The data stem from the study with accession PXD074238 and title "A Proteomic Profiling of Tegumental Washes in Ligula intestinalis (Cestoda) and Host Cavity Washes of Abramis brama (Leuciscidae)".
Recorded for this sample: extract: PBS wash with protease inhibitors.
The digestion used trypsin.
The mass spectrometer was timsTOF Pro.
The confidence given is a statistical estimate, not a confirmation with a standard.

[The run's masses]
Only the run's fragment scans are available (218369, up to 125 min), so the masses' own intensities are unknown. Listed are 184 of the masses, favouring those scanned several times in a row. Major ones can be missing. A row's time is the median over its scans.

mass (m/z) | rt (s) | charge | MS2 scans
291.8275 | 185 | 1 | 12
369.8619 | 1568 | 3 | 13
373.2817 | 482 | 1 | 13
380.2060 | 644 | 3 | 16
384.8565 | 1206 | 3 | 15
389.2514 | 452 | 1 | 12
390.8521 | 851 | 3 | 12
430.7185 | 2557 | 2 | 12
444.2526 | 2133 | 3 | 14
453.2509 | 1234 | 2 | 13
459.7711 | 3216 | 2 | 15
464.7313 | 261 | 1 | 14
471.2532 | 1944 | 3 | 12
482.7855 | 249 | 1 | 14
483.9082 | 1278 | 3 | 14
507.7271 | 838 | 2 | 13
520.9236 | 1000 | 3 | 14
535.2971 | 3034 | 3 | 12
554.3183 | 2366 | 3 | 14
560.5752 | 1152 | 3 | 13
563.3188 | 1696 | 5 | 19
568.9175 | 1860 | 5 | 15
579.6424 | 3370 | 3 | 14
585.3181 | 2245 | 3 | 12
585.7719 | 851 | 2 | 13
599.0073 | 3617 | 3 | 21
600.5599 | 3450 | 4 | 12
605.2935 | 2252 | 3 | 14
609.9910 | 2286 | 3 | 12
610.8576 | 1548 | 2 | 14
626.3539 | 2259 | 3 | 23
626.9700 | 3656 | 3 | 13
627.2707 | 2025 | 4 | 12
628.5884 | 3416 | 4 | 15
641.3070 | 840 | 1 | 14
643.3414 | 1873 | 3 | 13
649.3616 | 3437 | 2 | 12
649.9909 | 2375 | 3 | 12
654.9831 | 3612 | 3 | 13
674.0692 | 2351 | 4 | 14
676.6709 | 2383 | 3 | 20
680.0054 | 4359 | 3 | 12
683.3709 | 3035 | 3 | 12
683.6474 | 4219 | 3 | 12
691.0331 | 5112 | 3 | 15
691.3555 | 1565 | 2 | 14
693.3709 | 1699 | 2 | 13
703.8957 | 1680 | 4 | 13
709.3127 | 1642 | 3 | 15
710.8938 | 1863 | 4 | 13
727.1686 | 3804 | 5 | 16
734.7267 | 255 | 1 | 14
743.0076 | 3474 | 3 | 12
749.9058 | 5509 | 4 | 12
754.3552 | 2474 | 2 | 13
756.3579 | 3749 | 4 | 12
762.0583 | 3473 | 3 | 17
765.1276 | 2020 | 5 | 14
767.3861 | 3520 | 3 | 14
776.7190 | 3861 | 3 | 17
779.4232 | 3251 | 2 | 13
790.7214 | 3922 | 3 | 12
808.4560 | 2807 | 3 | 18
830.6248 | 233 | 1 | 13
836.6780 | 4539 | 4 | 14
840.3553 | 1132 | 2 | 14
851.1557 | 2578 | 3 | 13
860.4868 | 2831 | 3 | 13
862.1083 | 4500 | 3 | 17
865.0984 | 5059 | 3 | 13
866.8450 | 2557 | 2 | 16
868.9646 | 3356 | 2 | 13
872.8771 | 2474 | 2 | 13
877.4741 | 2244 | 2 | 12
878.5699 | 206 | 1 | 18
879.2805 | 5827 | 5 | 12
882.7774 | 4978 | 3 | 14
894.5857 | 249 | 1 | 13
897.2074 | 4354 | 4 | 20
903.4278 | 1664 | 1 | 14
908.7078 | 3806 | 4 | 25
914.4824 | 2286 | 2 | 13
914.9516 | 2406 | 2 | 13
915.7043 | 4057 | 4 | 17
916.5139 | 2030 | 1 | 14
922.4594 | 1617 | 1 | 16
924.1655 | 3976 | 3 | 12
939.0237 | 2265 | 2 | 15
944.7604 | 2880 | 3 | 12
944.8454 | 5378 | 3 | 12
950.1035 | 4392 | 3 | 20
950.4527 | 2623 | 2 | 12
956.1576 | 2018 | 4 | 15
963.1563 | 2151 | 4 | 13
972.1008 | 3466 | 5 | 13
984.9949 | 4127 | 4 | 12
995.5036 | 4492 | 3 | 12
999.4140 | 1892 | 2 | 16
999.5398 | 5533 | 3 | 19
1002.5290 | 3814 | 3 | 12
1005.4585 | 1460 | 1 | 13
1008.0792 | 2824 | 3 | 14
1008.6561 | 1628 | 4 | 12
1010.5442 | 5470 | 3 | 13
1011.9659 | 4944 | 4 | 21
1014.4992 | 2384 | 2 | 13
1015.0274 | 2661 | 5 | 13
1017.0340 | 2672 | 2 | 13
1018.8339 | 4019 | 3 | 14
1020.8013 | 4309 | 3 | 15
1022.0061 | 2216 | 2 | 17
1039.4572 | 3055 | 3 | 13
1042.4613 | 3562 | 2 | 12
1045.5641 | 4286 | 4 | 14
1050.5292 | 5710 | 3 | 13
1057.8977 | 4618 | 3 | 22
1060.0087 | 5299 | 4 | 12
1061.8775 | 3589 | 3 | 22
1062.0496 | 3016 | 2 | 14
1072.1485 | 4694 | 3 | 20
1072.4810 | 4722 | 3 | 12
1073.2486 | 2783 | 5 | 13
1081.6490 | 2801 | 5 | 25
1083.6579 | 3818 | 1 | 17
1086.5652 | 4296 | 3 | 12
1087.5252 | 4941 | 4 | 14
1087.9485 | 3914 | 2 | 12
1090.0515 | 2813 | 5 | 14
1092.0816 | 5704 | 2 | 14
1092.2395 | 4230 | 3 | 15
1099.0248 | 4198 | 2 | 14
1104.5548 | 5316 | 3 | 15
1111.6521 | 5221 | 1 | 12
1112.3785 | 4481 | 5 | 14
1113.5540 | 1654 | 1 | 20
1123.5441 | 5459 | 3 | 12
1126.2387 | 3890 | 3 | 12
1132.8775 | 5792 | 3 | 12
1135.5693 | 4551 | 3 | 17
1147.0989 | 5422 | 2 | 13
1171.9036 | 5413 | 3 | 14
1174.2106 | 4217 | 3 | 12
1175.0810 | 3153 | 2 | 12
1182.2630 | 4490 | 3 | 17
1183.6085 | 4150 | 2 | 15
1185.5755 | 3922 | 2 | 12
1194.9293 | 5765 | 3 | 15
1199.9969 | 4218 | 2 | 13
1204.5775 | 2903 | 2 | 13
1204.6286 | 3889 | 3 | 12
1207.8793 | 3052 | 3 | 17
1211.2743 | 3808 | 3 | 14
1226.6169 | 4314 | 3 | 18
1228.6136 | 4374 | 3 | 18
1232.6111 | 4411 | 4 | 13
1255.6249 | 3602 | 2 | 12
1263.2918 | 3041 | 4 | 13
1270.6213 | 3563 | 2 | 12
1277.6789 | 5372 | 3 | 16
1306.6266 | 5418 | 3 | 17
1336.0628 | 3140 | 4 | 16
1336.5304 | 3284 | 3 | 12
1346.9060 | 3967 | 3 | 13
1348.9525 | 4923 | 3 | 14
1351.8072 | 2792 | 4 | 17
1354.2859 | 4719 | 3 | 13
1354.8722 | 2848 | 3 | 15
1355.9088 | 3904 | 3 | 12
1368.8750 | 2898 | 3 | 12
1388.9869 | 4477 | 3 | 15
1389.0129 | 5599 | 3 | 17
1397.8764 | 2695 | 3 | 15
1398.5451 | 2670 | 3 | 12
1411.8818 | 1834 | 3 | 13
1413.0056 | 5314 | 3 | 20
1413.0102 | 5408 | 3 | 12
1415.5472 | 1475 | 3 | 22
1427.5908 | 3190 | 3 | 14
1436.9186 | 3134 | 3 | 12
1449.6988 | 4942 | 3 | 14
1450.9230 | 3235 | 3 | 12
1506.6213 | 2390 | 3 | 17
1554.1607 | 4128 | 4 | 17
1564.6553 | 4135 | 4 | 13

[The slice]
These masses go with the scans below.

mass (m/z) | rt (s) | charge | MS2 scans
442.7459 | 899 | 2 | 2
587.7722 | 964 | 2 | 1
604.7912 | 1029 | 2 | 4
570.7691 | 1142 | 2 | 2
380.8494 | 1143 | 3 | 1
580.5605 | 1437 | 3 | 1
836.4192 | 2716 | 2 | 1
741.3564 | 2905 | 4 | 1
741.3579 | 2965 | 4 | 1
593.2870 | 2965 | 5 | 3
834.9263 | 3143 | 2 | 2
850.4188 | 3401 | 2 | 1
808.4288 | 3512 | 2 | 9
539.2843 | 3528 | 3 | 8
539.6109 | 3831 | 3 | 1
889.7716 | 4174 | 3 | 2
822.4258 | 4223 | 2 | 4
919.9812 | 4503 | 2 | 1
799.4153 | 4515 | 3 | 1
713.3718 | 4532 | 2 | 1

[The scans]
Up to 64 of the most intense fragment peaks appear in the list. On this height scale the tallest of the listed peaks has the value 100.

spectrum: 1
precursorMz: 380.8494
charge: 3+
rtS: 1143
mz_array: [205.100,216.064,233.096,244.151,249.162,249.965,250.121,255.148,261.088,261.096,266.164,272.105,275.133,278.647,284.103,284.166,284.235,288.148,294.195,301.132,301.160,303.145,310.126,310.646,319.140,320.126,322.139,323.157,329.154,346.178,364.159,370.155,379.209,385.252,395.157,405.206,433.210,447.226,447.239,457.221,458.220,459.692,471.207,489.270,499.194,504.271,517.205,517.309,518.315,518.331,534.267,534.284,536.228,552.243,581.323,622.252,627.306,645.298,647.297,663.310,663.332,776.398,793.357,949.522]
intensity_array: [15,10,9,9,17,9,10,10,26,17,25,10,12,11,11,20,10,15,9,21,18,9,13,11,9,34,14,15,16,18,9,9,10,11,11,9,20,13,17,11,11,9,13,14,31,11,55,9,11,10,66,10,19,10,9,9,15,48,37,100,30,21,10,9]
Candidate peptides:
#1 SNYIESYHK - 0.99
Fragment annotation:
266.164,y2-H2O+
284.166,y2+
323.157,y5-H2O++
447.239,y3+
517.205,ESYH internal
534.267,y4+
645.298,y5-H2O+
663.310,y5+
776.398,y6+

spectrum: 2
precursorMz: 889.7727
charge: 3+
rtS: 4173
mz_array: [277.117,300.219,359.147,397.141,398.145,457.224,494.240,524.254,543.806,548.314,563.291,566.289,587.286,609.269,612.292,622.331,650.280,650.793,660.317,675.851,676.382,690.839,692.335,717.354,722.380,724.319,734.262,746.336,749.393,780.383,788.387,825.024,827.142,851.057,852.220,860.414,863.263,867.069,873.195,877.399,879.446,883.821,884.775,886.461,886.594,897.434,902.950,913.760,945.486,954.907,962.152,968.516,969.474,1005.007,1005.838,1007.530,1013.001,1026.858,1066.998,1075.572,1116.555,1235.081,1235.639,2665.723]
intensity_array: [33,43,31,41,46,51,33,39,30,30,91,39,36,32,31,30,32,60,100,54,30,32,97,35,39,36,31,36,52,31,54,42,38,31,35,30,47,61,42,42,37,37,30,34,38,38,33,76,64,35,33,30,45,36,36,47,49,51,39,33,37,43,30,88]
Candidate peptides:
#1 AALPSHVVTMLDNFPTNLHPMSQF - 0.60
#2 none of these - 0.40
Fragment annotation:
277.117,y2-NH3+
609.269,y5+
676.382,b7+
746.336,y6+
1007.530,b10+
1235.639,b12+

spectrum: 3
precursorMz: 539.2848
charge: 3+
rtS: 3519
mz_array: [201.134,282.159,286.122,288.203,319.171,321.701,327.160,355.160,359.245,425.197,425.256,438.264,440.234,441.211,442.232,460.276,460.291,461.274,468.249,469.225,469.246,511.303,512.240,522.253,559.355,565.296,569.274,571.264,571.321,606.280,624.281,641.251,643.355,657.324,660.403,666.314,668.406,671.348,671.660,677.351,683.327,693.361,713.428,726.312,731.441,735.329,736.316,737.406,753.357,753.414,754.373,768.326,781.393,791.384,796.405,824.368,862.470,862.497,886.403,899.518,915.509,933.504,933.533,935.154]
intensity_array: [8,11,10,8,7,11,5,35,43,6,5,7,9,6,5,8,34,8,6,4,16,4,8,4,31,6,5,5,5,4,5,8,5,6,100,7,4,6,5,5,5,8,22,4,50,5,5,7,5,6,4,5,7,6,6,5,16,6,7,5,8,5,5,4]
Candidate peptides:
#1 NTPQEIAMATVTALR - 0.99
Fragment annotation:
288.203,y2+
321.701,y6-H2O++
355.160,PQE internal
359.245,y3+
441.211,b4+
442.232,QEIA internal
460.291,y4+
468.249,PQEI internal
559.355,y5+
643.355,y12-H2O++
660.403,y6+
666.314,b6-NH3+
683.327,b6+
713.428,y7-H2O+
731.441,y7+
754.373,b7+
862.470,y8+
915.509,y9-H2O+
933.504,y9+

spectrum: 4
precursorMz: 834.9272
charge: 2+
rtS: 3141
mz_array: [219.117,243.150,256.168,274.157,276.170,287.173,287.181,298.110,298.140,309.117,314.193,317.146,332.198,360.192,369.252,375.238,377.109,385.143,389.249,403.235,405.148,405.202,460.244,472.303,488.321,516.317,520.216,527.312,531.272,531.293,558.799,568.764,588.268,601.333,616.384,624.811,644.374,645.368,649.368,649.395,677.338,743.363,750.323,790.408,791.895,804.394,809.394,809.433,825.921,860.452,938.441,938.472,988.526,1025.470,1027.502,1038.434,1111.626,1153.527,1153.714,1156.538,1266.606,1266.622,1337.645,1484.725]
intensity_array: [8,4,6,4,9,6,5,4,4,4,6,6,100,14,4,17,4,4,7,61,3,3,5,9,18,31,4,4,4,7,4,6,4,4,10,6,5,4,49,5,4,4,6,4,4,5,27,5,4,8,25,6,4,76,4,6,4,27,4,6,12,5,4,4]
Candidate peptides: not identified

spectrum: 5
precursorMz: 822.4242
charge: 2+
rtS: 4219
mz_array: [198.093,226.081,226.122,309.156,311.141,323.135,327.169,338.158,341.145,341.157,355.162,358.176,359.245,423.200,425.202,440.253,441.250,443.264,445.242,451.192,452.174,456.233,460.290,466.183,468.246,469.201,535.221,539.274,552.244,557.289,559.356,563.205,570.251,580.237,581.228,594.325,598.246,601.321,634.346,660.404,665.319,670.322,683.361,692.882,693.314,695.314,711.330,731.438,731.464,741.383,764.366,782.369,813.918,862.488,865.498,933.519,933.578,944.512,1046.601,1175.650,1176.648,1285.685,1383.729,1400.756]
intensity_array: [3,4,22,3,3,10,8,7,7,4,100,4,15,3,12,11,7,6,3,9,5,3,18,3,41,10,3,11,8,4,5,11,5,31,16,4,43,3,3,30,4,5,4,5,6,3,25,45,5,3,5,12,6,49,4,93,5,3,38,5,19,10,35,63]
Against scan 3, the neutral mass is about 28.00 Da heavier. The peaks in common include that scan's y4+, y5+, y6+, y7+, y8+ and y9+. Moved by the same mass: that scan's b4+ to 469.201, b6+ to 711.330, b7+ to 782.369.
Candidate peptides:
#1 [+27.9949]-NTPQEIAMATVTALR - 0.80
#2 NT[+27.9949]PQEIAMATVTALR - 0.05
#3 none of these - 0.15
The peaks do not settle the modification site.
Fragment annotation under the best match:
226.081,b2-H2O+
309.156,TPQ-H2O internal
323.135,b3-H2O+
327.169,TPQ internal
341.145,b3+
355.162,PQE internal
443.264,y4-NH3+
451.192,b4-H2O+
452.174,b4-NH3+
460.290,y4+
468.246,PQEI internal
469.201,b4+
559.356,y5+
570.251,a5+
580.237,b5-H2O+
598.246,b5+
660.404,y6+
670.322,PQEIAM internal
693.314,b6-H2O+
711.330,b6+
731.438,y7+
764.366,b7-H2O+
782.369,b7+
813.918,prec-NH3++
862.488,y8+
933.519,y9+
1046.601,y10+
1175.650,y11+
1285.685,y12-H2O+
1383.729,y13-NH3+
1400.756,y13+

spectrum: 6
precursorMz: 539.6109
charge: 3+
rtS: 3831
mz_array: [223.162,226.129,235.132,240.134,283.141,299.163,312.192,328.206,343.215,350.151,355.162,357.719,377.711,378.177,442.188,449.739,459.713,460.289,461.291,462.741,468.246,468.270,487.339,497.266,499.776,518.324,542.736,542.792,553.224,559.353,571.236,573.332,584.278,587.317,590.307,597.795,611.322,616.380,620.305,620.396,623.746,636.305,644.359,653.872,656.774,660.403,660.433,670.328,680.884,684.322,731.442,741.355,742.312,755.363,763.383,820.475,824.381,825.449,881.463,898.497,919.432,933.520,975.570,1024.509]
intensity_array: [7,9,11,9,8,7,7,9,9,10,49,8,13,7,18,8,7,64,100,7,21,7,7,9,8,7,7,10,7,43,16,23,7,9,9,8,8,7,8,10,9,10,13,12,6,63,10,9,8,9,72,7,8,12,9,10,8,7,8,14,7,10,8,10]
Against scan 3, this peptide measures about 0.98 Da heavier. Shared peaks include scan 3's y4+, y5+, y6+, y7+ and y9+. Moved by the same mass: that scan's b6+ to 684.322, b7+ to 755.363.
Candidate peptides:
#1 N[+0.9840]TPQEIAMATVTALR - 0.75
#2 NTPQ[+0.9840]EIAMATVTALR - 0.20
The peaks do not settle the modification site.
Fragment annotation under the best match:
355.162,PQE internal
460.289,y4+
468.246,PQEI internal
553.224,b5-H2O+
559.353,y5+
571.236,b5+
660.403,y6+
670.328,PQEIAM internal
684.322,b6+
731.442,y7+
755.363,b7+
933.520,y9+

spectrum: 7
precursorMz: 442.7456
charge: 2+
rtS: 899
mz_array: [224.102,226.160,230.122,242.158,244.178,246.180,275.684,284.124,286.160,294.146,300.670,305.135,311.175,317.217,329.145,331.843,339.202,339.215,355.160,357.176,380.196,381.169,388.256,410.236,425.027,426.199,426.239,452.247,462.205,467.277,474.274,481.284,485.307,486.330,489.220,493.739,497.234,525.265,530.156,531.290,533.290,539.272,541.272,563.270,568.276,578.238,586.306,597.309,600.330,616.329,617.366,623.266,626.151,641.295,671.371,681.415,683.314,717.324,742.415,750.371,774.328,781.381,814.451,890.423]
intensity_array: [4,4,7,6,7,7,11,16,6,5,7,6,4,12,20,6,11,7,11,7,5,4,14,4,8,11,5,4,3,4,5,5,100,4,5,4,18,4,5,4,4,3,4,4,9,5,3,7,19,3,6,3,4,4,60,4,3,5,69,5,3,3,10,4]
Candidate peptides:
#1 AAAADPAAVK - 0.99
Fragment annotation:
246.180,y2+
284.124,ADP internal
300.670,y6++
317.217,y3+
329.145,AAAD internal
339.202,PAAV internal
355.160,AADP internal
388.256,y4+
485.307,y5+
497.234,b6+
568.276,b7+
600.330,y6+
671.371,y7+
742.415,y8+

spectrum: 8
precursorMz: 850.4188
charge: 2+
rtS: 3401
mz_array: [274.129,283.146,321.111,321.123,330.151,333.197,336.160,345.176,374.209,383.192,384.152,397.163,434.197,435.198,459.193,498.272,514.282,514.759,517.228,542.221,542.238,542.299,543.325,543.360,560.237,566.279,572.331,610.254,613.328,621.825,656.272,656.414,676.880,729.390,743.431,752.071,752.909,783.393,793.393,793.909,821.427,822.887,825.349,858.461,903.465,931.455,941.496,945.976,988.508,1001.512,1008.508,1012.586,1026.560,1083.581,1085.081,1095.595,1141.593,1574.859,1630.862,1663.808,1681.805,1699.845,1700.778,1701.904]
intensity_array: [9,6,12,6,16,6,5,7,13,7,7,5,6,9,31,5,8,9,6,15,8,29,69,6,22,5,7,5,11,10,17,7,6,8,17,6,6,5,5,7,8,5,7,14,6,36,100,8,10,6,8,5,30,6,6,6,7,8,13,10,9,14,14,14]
Candidate peptides:
#1 [+27.9949]-MLGETNPADSLPGTIR - 0.90
Fragment annotation:
330.151,b3+
459.193,b4+
542.221,b5-H2O+
543.325,y5+
560.237,b5+
656.272,b6-H2O+
656.414,y6+
743.431,y7+
825.349,b8-NH3+
858.461,y8+
1026.560,y10+
1699.845,prec+

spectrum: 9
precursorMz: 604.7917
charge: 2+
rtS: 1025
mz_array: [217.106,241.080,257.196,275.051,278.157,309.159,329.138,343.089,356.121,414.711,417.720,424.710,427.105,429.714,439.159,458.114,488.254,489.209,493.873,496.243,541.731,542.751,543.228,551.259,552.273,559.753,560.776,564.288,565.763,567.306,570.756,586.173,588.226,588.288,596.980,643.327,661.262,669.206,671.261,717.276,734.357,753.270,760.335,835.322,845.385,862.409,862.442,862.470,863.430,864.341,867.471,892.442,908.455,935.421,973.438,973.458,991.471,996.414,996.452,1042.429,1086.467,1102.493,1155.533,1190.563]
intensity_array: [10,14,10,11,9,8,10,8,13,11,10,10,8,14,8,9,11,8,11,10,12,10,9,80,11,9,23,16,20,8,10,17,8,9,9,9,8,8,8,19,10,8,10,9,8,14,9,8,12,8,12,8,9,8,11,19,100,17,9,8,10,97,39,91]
Candidate peptides: no reliable match

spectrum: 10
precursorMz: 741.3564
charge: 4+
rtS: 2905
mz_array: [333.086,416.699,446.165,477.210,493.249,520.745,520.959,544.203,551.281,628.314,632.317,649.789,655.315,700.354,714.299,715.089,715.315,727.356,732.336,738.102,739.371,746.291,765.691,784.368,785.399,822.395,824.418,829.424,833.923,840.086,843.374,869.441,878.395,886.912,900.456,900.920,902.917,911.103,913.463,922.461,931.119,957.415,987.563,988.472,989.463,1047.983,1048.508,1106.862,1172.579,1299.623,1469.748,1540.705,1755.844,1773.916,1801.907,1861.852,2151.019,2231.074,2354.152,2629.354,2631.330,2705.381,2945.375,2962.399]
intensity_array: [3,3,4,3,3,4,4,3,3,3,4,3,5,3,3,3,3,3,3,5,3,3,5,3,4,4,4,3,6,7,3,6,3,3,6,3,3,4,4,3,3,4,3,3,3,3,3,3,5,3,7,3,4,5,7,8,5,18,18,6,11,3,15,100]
Candidate peptides:
#1 [+27.9949]-SGC[+57.0215]LYHSTVQHELLHALGFNHEQTR - 0.70
#2 S[+27.9949]GC[+57.0215]LYHSTVQHELLHALGFNHEQTR - 0.15
#3 none of these - 0.15
The peaks do not settle the modification site.
Fragment annotation under the best match:
333.086,b3+
446.165,b4+
551.281,y9++
649.789,b11++
655.315,y11++
714.299,b12++
746.291,b6+
784.368,y6+
785.399,y20+++
824.418,y14-NH3++
886.912,b15-H2O++
988.472,y8+
1172.579,y10+
1540.705,b13+
1801.907,y15+
1861.852,b16+
2354.152,y20+
2962.399,prec+

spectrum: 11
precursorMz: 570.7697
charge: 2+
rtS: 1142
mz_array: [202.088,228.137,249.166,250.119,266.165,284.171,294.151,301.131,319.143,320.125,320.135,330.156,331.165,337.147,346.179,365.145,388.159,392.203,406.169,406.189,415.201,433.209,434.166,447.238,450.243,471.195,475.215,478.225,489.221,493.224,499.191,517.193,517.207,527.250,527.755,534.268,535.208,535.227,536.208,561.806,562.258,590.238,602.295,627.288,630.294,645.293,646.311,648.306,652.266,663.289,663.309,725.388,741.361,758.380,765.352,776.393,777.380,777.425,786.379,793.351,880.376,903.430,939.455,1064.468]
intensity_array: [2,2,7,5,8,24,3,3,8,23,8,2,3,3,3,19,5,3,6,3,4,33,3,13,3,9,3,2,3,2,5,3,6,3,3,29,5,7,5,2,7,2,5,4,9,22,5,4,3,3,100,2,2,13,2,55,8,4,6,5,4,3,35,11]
Same neutral mass as scan 1, at another charge and at about the same time. The peaks in common include scan 1's y2+, y3+, y4+, y5+ and y6+.
Candidate peptides:
#1 SNYIESYHK - 0.99
Fragment annotation:
284.171,y2+
301.131,YH internal
337.147,a3+
365.145,b3+
388.159,SYH internal
447.238,y3+
478.225,b4+
517.207,ESYH internal
527.250,y8++
527.755,y8++ isotope
534.268,y4+
562.258,prec-NH3++
645.293,y5-H2O+
663.309,y5+
758.380,y6-H2O+
776.393,y6+
939.455,y7+

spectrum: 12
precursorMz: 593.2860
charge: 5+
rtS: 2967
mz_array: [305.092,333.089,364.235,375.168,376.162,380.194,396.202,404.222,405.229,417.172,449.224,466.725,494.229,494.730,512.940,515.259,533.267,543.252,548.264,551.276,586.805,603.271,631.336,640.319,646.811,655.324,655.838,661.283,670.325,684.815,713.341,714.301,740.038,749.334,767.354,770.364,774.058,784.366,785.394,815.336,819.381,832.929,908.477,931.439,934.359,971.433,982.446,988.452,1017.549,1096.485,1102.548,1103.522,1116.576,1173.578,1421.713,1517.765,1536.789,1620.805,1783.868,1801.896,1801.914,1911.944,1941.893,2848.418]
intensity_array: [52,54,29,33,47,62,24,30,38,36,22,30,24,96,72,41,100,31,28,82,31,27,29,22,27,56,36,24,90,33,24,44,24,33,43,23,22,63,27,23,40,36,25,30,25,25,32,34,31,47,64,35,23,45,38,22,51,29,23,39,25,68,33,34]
Candidate peptides: unidentified

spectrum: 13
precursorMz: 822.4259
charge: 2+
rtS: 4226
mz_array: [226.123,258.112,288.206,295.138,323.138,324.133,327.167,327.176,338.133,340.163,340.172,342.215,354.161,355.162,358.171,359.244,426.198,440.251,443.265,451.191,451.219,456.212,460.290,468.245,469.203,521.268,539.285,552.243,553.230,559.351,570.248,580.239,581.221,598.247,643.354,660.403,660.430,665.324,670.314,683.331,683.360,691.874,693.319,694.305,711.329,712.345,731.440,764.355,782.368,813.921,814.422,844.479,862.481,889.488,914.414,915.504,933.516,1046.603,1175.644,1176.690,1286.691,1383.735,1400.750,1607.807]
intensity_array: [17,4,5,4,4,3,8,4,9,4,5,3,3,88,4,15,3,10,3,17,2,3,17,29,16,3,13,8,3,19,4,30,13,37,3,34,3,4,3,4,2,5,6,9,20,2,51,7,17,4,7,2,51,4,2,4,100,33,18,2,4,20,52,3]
Against scan 3, the neutral mass is about 28.00 Da heavier. The peaks in common include scan 3's y2+, y3+, y4+, y5+, y6+, y7+, y8+ and y9+. Moved by the same mass: scan 3's b6+ to 711.329, b7+ to 782.368.
Candidate peptides:
#1 [+27.9949]-NTPQEIAMATVTALR - 0.85
#2 none of these - 0.15
Fragment annotation:
288.206,y2+
323.138,b3-H2O+
327.167,TPQ internal
342.215,y3-NH3+
355.162,PQE internal
359.244,y3+
443.265,y4-NH3+
451.191,b4-H2O+
456.212,TPQE internal
460.290,y4+
468.245,PQEI internal
469.203,b4+
539.285,PQEIA internal
559.351,y5+
570.248,a5+
580.239,b5-H2O+
581.221,b5-NH3+
598.247,b5+
643.354,y12-H2O++
660.403,y6+
683.331,a6+
691.874,y13-H2O++
693.319,b6-H2O+
694.305,b6-NH3+
711.329,b6+
731.440,y7+
764.355,b7-H2O+
782.368,b7+
844.479,y8-H2O+
862.481,y8+
915.504,y9-H2O+
933.516,y9+
1046.603,y10+
1175.644,y11+
1383.735,y13-NH3+
1400.750,y13+

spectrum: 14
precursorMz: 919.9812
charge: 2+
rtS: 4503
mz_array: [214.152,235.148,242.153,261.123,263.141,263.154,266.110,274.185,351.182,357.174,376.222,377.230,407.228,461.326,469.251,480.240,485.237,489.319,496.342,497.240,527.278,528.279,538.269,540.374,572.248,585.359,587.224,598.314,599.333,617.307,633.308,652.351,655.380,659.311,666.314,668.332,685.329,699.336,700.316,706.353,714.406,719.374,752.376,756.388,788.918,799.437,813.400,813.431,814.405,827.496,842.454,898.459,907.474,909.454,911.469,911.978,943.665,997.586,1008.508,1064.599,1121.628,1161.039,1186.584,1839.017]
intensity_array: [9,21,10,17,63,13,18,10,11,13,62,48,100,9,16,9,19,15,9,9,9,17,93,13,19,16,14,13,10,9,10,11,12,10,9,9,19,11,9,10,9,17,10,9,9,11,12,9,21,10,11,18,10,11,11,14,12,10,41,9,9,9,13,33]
Candidate peptides:
#1 YVLLNDIDEIIMPYK - 0.90
Fragment annotation:
235.148,a2+
263.141,b2+
376.222,b3+
407.228,y3+
538.269,y4+
788.918,y13++
911.469,prec-NH3++
911.978,prec-NH3++ isotope
1008.508,y8+

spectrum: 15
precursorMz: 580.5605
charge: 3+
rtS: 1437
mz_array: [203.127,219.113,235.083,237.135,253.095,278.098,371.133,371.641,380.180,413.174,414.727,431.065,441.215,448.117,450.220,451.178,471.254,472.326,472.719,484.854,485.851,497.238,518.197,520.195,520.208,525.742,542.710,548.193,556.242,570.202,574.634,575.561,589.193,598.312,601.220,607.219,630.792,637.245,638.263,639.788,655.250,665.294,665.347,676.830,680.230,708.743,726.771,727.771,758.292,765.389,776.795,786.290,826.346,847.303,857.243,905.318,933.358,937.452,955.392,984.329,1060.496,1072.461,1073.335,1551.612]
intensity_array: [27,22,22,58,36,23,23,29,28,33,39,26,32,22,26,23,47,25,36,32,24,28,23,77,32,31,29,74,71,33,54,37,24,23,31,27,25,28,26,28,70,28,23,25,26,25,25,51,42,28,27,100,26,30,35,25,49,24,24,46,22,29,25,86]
Candidate peptides:
#1 GMVHDDMEC[+57.0215]SHYMK - 0.85
#2 none of these - 0.15
Fragment annotation:
413.174,y6++
441.215,y3+
637.245,b6-H2O+
655.250,b6+
726.771,y11++
758.292,a7+
786.290,b7+
1551.612,y12+

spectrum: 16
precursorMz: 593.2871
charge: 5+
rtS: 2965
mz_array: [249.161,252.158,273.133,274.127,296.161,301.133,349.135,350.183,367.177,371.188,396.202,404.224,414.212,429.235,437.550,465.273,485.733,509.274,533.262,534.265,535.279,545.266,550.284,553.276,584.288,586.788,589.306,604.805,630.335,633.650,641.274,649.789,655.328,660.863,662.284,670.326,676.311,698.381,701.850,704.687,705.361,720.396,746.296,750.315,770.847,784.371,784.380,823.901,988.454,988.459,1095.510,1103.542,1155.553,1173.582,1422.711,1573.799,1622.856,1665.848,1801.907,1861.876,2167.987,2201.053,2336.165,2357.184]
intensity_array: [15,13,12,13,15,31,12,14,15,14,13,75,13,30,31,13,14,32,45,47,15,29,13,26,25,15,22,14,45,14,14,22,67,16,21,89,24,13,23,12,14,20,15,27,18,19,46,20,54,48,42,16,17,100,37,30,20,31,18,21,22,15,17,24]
Candidate peptides:
#1 [+27.9949]-SGC[+57.0215]LYHSTVQHELLHALGFNHEQTR - 0.60
#2 S[+27.9949]GC[+57.0215]LYHSTVQHELLHALGFNHEQTR - 0.15
#3 none of these - 0.25
The peaks do not settle the modification site.
Fragment annotation under the best match:
404.224,y3+
414.212,LYH internal
485.733,y8-H2O++
533.262,y4+
586.788,y10++
641.274,b11-NH3++
649.789,b11++
655.328,y11++
670.326,y5+
746.296,b6+
770.847,b13++
784.371,y6+
988.459,y8+
1155.553,y10-NH3+
1422.711,y12+
1801.907,y15+
1861.876,b16+
2336.165,y20-H2O+

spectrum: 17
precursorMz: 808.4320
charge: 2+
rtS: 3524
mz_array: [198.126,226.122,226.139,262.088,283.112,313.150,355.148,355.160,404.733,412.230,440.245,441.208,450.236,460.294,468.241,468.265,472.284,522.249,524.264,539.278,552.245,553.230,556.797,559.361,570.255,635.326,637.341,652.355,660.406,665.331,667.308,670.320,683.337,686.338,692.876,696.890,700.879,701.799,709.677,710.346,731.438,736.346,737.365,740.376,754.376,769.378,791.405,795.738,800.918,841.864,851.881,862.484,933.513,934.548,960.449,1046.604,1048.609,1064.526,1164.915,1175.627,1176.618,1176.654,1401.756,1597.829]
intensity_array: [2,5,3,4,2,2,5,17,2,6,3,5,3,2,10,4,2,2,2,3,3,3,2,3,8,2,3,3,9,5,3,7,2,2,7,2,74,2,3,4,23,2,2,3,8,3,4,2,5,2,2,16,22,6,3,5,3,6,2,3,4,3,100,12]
Same neutral mass as scan 3, in a different charge state and at about the same time. Recurring here: that scan's b6+, b7+, y4+, y5+, y6+, y7+, y8+ and y9+.
Candidate peptides:
#1 NTPQEIAMATVTALR - 0.99
Fragment annotation:
313.150,b3+
355.160,PQE internal
441.208,b4+
460.294,y4+
552.245,b5-H2O+
553.230,b5-NH3+
559.361,y5+
570.255,b5+
652.355,y12++
660.406,y6+
665.331,b6-H2O+
670.320,PQEIAM internal
683.337,b6+
700.879,y13++
731.438,y7+
754.376,b7+
862.484,y8+
933.513,y9+
1046.604,y10+
1175.627,y11+

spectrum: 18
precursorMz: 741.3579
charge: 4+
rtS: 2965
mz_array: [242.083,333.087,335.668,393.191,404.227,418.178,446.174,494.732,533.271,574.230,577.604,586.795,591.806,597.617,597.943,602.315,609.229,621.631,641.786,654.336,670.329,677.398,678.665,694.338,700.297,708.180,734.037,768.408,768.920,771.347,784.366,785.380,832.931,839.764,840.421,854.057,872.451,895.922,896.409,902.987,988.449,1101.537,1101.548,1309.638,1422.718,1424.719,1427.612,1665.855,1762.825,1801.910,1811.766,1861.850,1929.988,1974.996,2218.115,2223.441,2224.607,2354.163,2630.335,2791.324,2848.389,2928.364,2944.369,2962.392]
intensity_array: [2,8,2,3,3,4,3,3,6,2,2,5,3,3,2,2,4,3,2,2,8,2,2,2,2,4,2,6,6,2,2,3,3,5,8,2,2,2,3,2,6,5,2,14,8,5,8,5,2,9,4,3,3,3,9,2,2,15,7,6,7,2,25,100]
Candidate peptides:
#1 [+27.9949]-SGC[+57.0215]LYHSTVQHELLHALGFNHEQTR - 0.80
#2 S[+27.9949]GC[+57.0215]LYHSTVQHELLHALGFNHEQTR - 0.10
#3 none of these - 0.10
The peaks do not settle the modification site.
Fragment annotation under the best match:
333.087,b3+
335.668,y5++
404.227,y3+
418.178,a4+
446.174,b4+
494.732,y8++
533.271,y4+
586.795,y10++
597.617,b15+++
609.229,b5+
670.329,y5+
768.408,y13++
784.366,y6+
832.931,y14++
839.764,y21+++
895.922,b15++
896.409,b23+++
988.449,y8+
1101.548,y9+
1309.638,y11+
1422.718,y12+
1427.612,b12+
1801.910,y15+
1861.850,b16+
1929.988,y16+
2354.163,y20+
2630.335,y22+
2962.392,prec+

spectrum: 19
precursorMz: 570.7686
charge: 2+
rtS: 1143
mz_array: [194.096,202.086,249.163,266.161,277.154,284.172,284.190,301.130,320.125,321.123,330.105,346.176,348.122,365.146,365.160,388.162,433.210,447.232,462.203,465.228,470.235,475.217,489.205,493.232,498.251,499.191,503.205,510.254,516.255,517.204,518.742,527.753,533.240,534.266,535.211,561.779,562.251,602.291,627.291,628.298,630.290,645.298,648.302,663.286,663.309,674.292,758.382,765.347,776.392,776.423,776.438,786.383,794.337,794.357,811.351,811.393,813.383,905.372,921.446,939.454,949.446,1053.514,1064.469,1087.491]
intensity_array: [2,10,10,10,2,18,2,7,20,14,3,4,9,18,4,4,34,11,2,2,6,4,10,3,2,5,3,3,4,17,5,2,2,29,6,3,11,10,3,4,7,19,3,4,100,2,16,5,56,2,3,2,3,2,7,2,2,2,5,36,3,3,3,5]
Same precursor as scan 11 and at about the same time. Shared peaks include scan 11's b3+, y2+, y3+, y4+, y5+, y6+ and y7+.
Candidate peptides:
#1 SNYIESYHK - 0.99
Fragment annotation:
202.086,b2+
266.161,y2-H2O+
277.154,YI internal
284.172,y2+
301.130,YH internal
348.122,b3-NH3+
365.146,b3+
388.162,SYH internal
447.232,y3+
470.235,y7++
489.205,b8-NH3++
493.232,YIES internal
516.255,y4-H2O+
517.204,ESYH internal
518.742,y8-NH3++
534.266,y4+
562.251,prec-NH3++
645.298,y5-H2O+
663.309,y5+
758.382,y6-H2O+
776.392,y6+
921.446,y7-H2O+
939.454,y7+
1053.514,y8+

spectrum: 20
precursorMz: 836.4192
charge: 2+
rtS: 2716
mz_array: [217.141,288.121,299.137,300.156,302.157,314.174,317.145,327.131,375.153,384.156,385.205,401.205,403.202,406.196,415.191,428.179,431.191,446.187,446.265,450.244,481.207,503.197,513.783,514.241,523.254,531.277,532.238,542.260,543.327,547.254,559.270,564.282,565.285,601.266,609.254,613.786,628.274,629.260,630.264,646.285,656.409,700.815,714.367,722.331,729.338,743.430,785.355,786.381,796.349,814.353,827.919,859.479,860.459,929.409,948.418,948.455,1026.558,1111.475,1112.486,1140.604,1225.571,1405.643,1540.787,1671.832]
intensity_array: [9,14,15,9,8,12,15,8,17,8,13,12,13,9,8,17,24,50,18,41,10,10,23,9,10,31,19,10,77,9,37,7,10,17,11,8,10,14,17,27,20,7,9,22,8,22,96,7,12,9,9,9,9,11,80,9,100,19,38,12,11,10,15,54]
Compared with scan 8, the neutral mass is about 28.00 Da lighter. The peaks in common include scan 8's y5+, y6+, y7+ and y10+. Moved by the same mass: scan 8's b3+ to 302.157, b4+ to 431.191, b5+ to 532.238.
Candidate peptides:
#1 MLGETNPADSLPGTIR - 0.99
Fragment annotation:
217.141,a2+
288.121,GET internal
300.156,LGE internal
302.157,b3+
401.205,LGET internal
403.202,a4+
431.191,b4+
446.265,y4+
513.783,y10++
514.241,b5-H2O+
532.238,b5+
543.327,y5+
628.274,b6-H2O+
629.260,b6-NH3+
646.285,b6+
656.409,y6+
714.367,y14++
743.430,y7+
827.919,prec-NH3++
929.409,b9+
1026.558,y10+
1112.486,b11-NH3+
1140.604,y11+
1540.787,y15+
1671.832,prec+

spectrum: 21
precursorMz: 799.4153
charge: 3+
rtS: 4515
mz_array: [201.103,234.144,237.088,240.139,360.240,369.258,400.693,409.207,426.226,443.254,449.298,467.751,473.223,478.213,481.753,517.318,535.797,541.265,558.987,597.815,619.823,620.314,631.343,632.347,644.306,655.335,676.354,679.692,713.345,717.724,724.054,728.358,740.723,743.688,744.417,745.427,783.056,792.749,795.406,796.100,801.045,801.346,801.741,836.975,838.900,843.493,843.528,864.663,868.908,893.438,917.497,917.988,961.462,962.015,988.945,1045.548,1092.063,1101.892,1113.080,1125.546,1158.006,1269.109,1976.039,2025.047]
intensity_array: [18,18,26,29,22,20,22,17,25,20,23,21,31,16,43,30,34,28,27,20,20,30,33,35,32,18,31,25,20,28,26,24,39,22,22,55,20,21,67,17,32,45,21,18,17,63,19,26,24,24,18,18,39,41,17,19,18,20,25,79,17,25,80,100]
Candidate peptides:
#1 NNIQHAGVQYILDSVIDQLQK - 0.90
Fragment annotation:
409.207,b8-NH3++
473.223,b9-NH3++
481.753,b9++
619.823,b11++
631.343,y5+
676.354,b12++
744.417,y6+
843.493,y7+
1045.548,y9+
1125.546,b10+

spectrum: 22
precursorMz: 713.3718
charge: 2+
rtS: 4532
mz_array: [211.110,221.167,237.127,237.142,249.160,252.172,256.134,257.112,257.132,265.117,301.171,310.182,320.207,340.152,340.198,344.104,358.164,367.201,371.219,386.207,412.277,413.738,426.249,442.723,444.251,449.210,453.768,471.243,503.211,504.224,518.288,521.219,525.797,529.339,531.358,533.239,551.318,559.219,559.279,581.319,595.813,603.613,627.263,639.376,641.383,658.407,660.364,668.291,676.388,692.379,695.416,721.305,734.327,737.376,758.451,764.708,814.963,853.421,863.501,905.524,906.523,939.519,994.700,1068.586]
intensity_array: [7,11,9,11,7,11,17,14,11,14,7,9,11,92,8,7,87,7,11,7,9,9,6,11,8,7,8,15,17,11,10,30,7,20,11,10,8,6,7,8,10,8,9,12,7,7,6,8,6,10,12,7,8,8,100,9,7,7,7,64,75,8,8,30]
Candidate peptides:
#1 [+27.9949]-DITYFTQQLLR - 0.85
#2 none of these - 0.15
Fragment annotation:
257.112,b2+
265.117,TY internal
340.152,b3-H2O+
358.164,b3+
371.219,y6-NH3++
444.251,y7-H2O++
503.211,b4-H2O+
521.219,b4+
525.797,y8-H2O++
529.339,y4+
668.291,b5+
758.451,y6+
905.524,y7+
1068.586,y8+

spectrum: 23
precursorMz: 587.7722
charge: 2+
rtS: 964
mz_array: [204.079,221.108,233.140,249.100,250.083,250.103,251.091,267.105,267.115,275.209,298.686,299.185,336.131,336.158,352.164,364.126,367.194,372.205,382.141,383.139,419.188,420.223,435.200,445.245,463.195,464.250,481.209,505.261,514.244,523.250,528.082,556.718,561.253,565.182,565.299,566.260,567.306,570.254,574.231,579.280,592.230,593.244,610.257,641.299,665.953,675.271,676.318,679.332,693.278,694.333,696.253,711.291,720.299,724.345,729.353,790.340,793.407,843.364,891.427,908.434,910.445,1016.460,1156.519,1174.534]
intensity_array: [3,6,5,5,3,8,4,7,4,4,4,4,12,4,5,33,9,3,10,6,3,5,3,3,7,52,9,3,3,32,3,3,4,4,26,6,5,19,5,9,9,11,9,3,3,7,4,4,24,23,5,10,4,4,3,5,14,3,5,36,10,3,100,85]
Candidate peptides:
#1 EHDVETPYGK - 0.99
Fragment annotation:
249.100,b2-H2O+
267.105,b2+
352.164,HDV internal
364.126,b3-H2O+
367.194,y3+
382.141,b3+
419.188,TPYG internal
463.195,b4-H2O+
464.250,y4+
481.209,b4+
514.244,y9-H2O++
523.250,y9++
565.299,y5+
592.230,b5-H2O+
610.257,b5+
676.318,y6-H2O+
693.278,b6-H2O+
694.333,y6+
711.291,b6+
790.340,b7-H2O+
793.407,y7+
891.427,y8-NH3+
908.434,y8+
1174.534,prec+

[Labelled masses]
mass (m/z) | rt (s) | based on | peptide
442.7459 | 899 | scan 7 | AAAADPAAVK
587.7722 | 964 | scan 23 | EHDVETPYGK
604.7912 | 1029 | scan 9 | unknown
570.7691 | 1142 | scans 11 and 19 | SNYIESYHK
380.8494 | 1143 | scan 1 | SNYIESYHK
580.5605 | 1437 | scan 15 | GMVHDDMEC[+57.0215]SHYMK
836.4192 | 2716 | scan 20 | MLGETNPADSLPGTIR
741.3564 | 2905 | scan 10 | [+27.9949]-SGC[+57.0215]LYHSTVQHELLHALGFNHEQTR (site uncertain)
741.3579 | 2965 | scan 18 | [+27.9949]-SGC[+57.0215]LYHSTVQHELLHALGFNHEQTR (site uncertain)
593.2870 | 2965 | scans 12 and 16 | [+27.9949]-SGC[+57.0215]LYHSTVQHELLHALGFNHEQTR (uncertain)
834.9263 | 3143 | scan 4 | unknown
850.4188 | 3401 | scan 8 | [+27.9949]-MLGETNPADSLPGTIR
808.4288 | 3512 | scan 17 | NTPQEIAMATVTALR
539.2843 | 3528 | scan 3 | NTPQEIAMATVTALR
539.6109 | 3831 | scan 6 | N[+0.9840]TPQEIAMATVTALR (site uncertain)
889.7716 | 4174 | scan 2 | AALPSHVVTMLDNFPTNLHPMSQF (uncertain)
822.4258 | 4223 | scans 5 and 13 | [+27.9949]-NTPQEIAMATVTALR
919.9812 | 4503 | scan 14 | YVLLNDIDEIIMPYK
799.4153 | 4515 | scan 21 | NNIQHAGVQYILDSVIDQLQK
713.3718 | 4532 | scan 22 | [+27.9949]-DITYFTQQLLR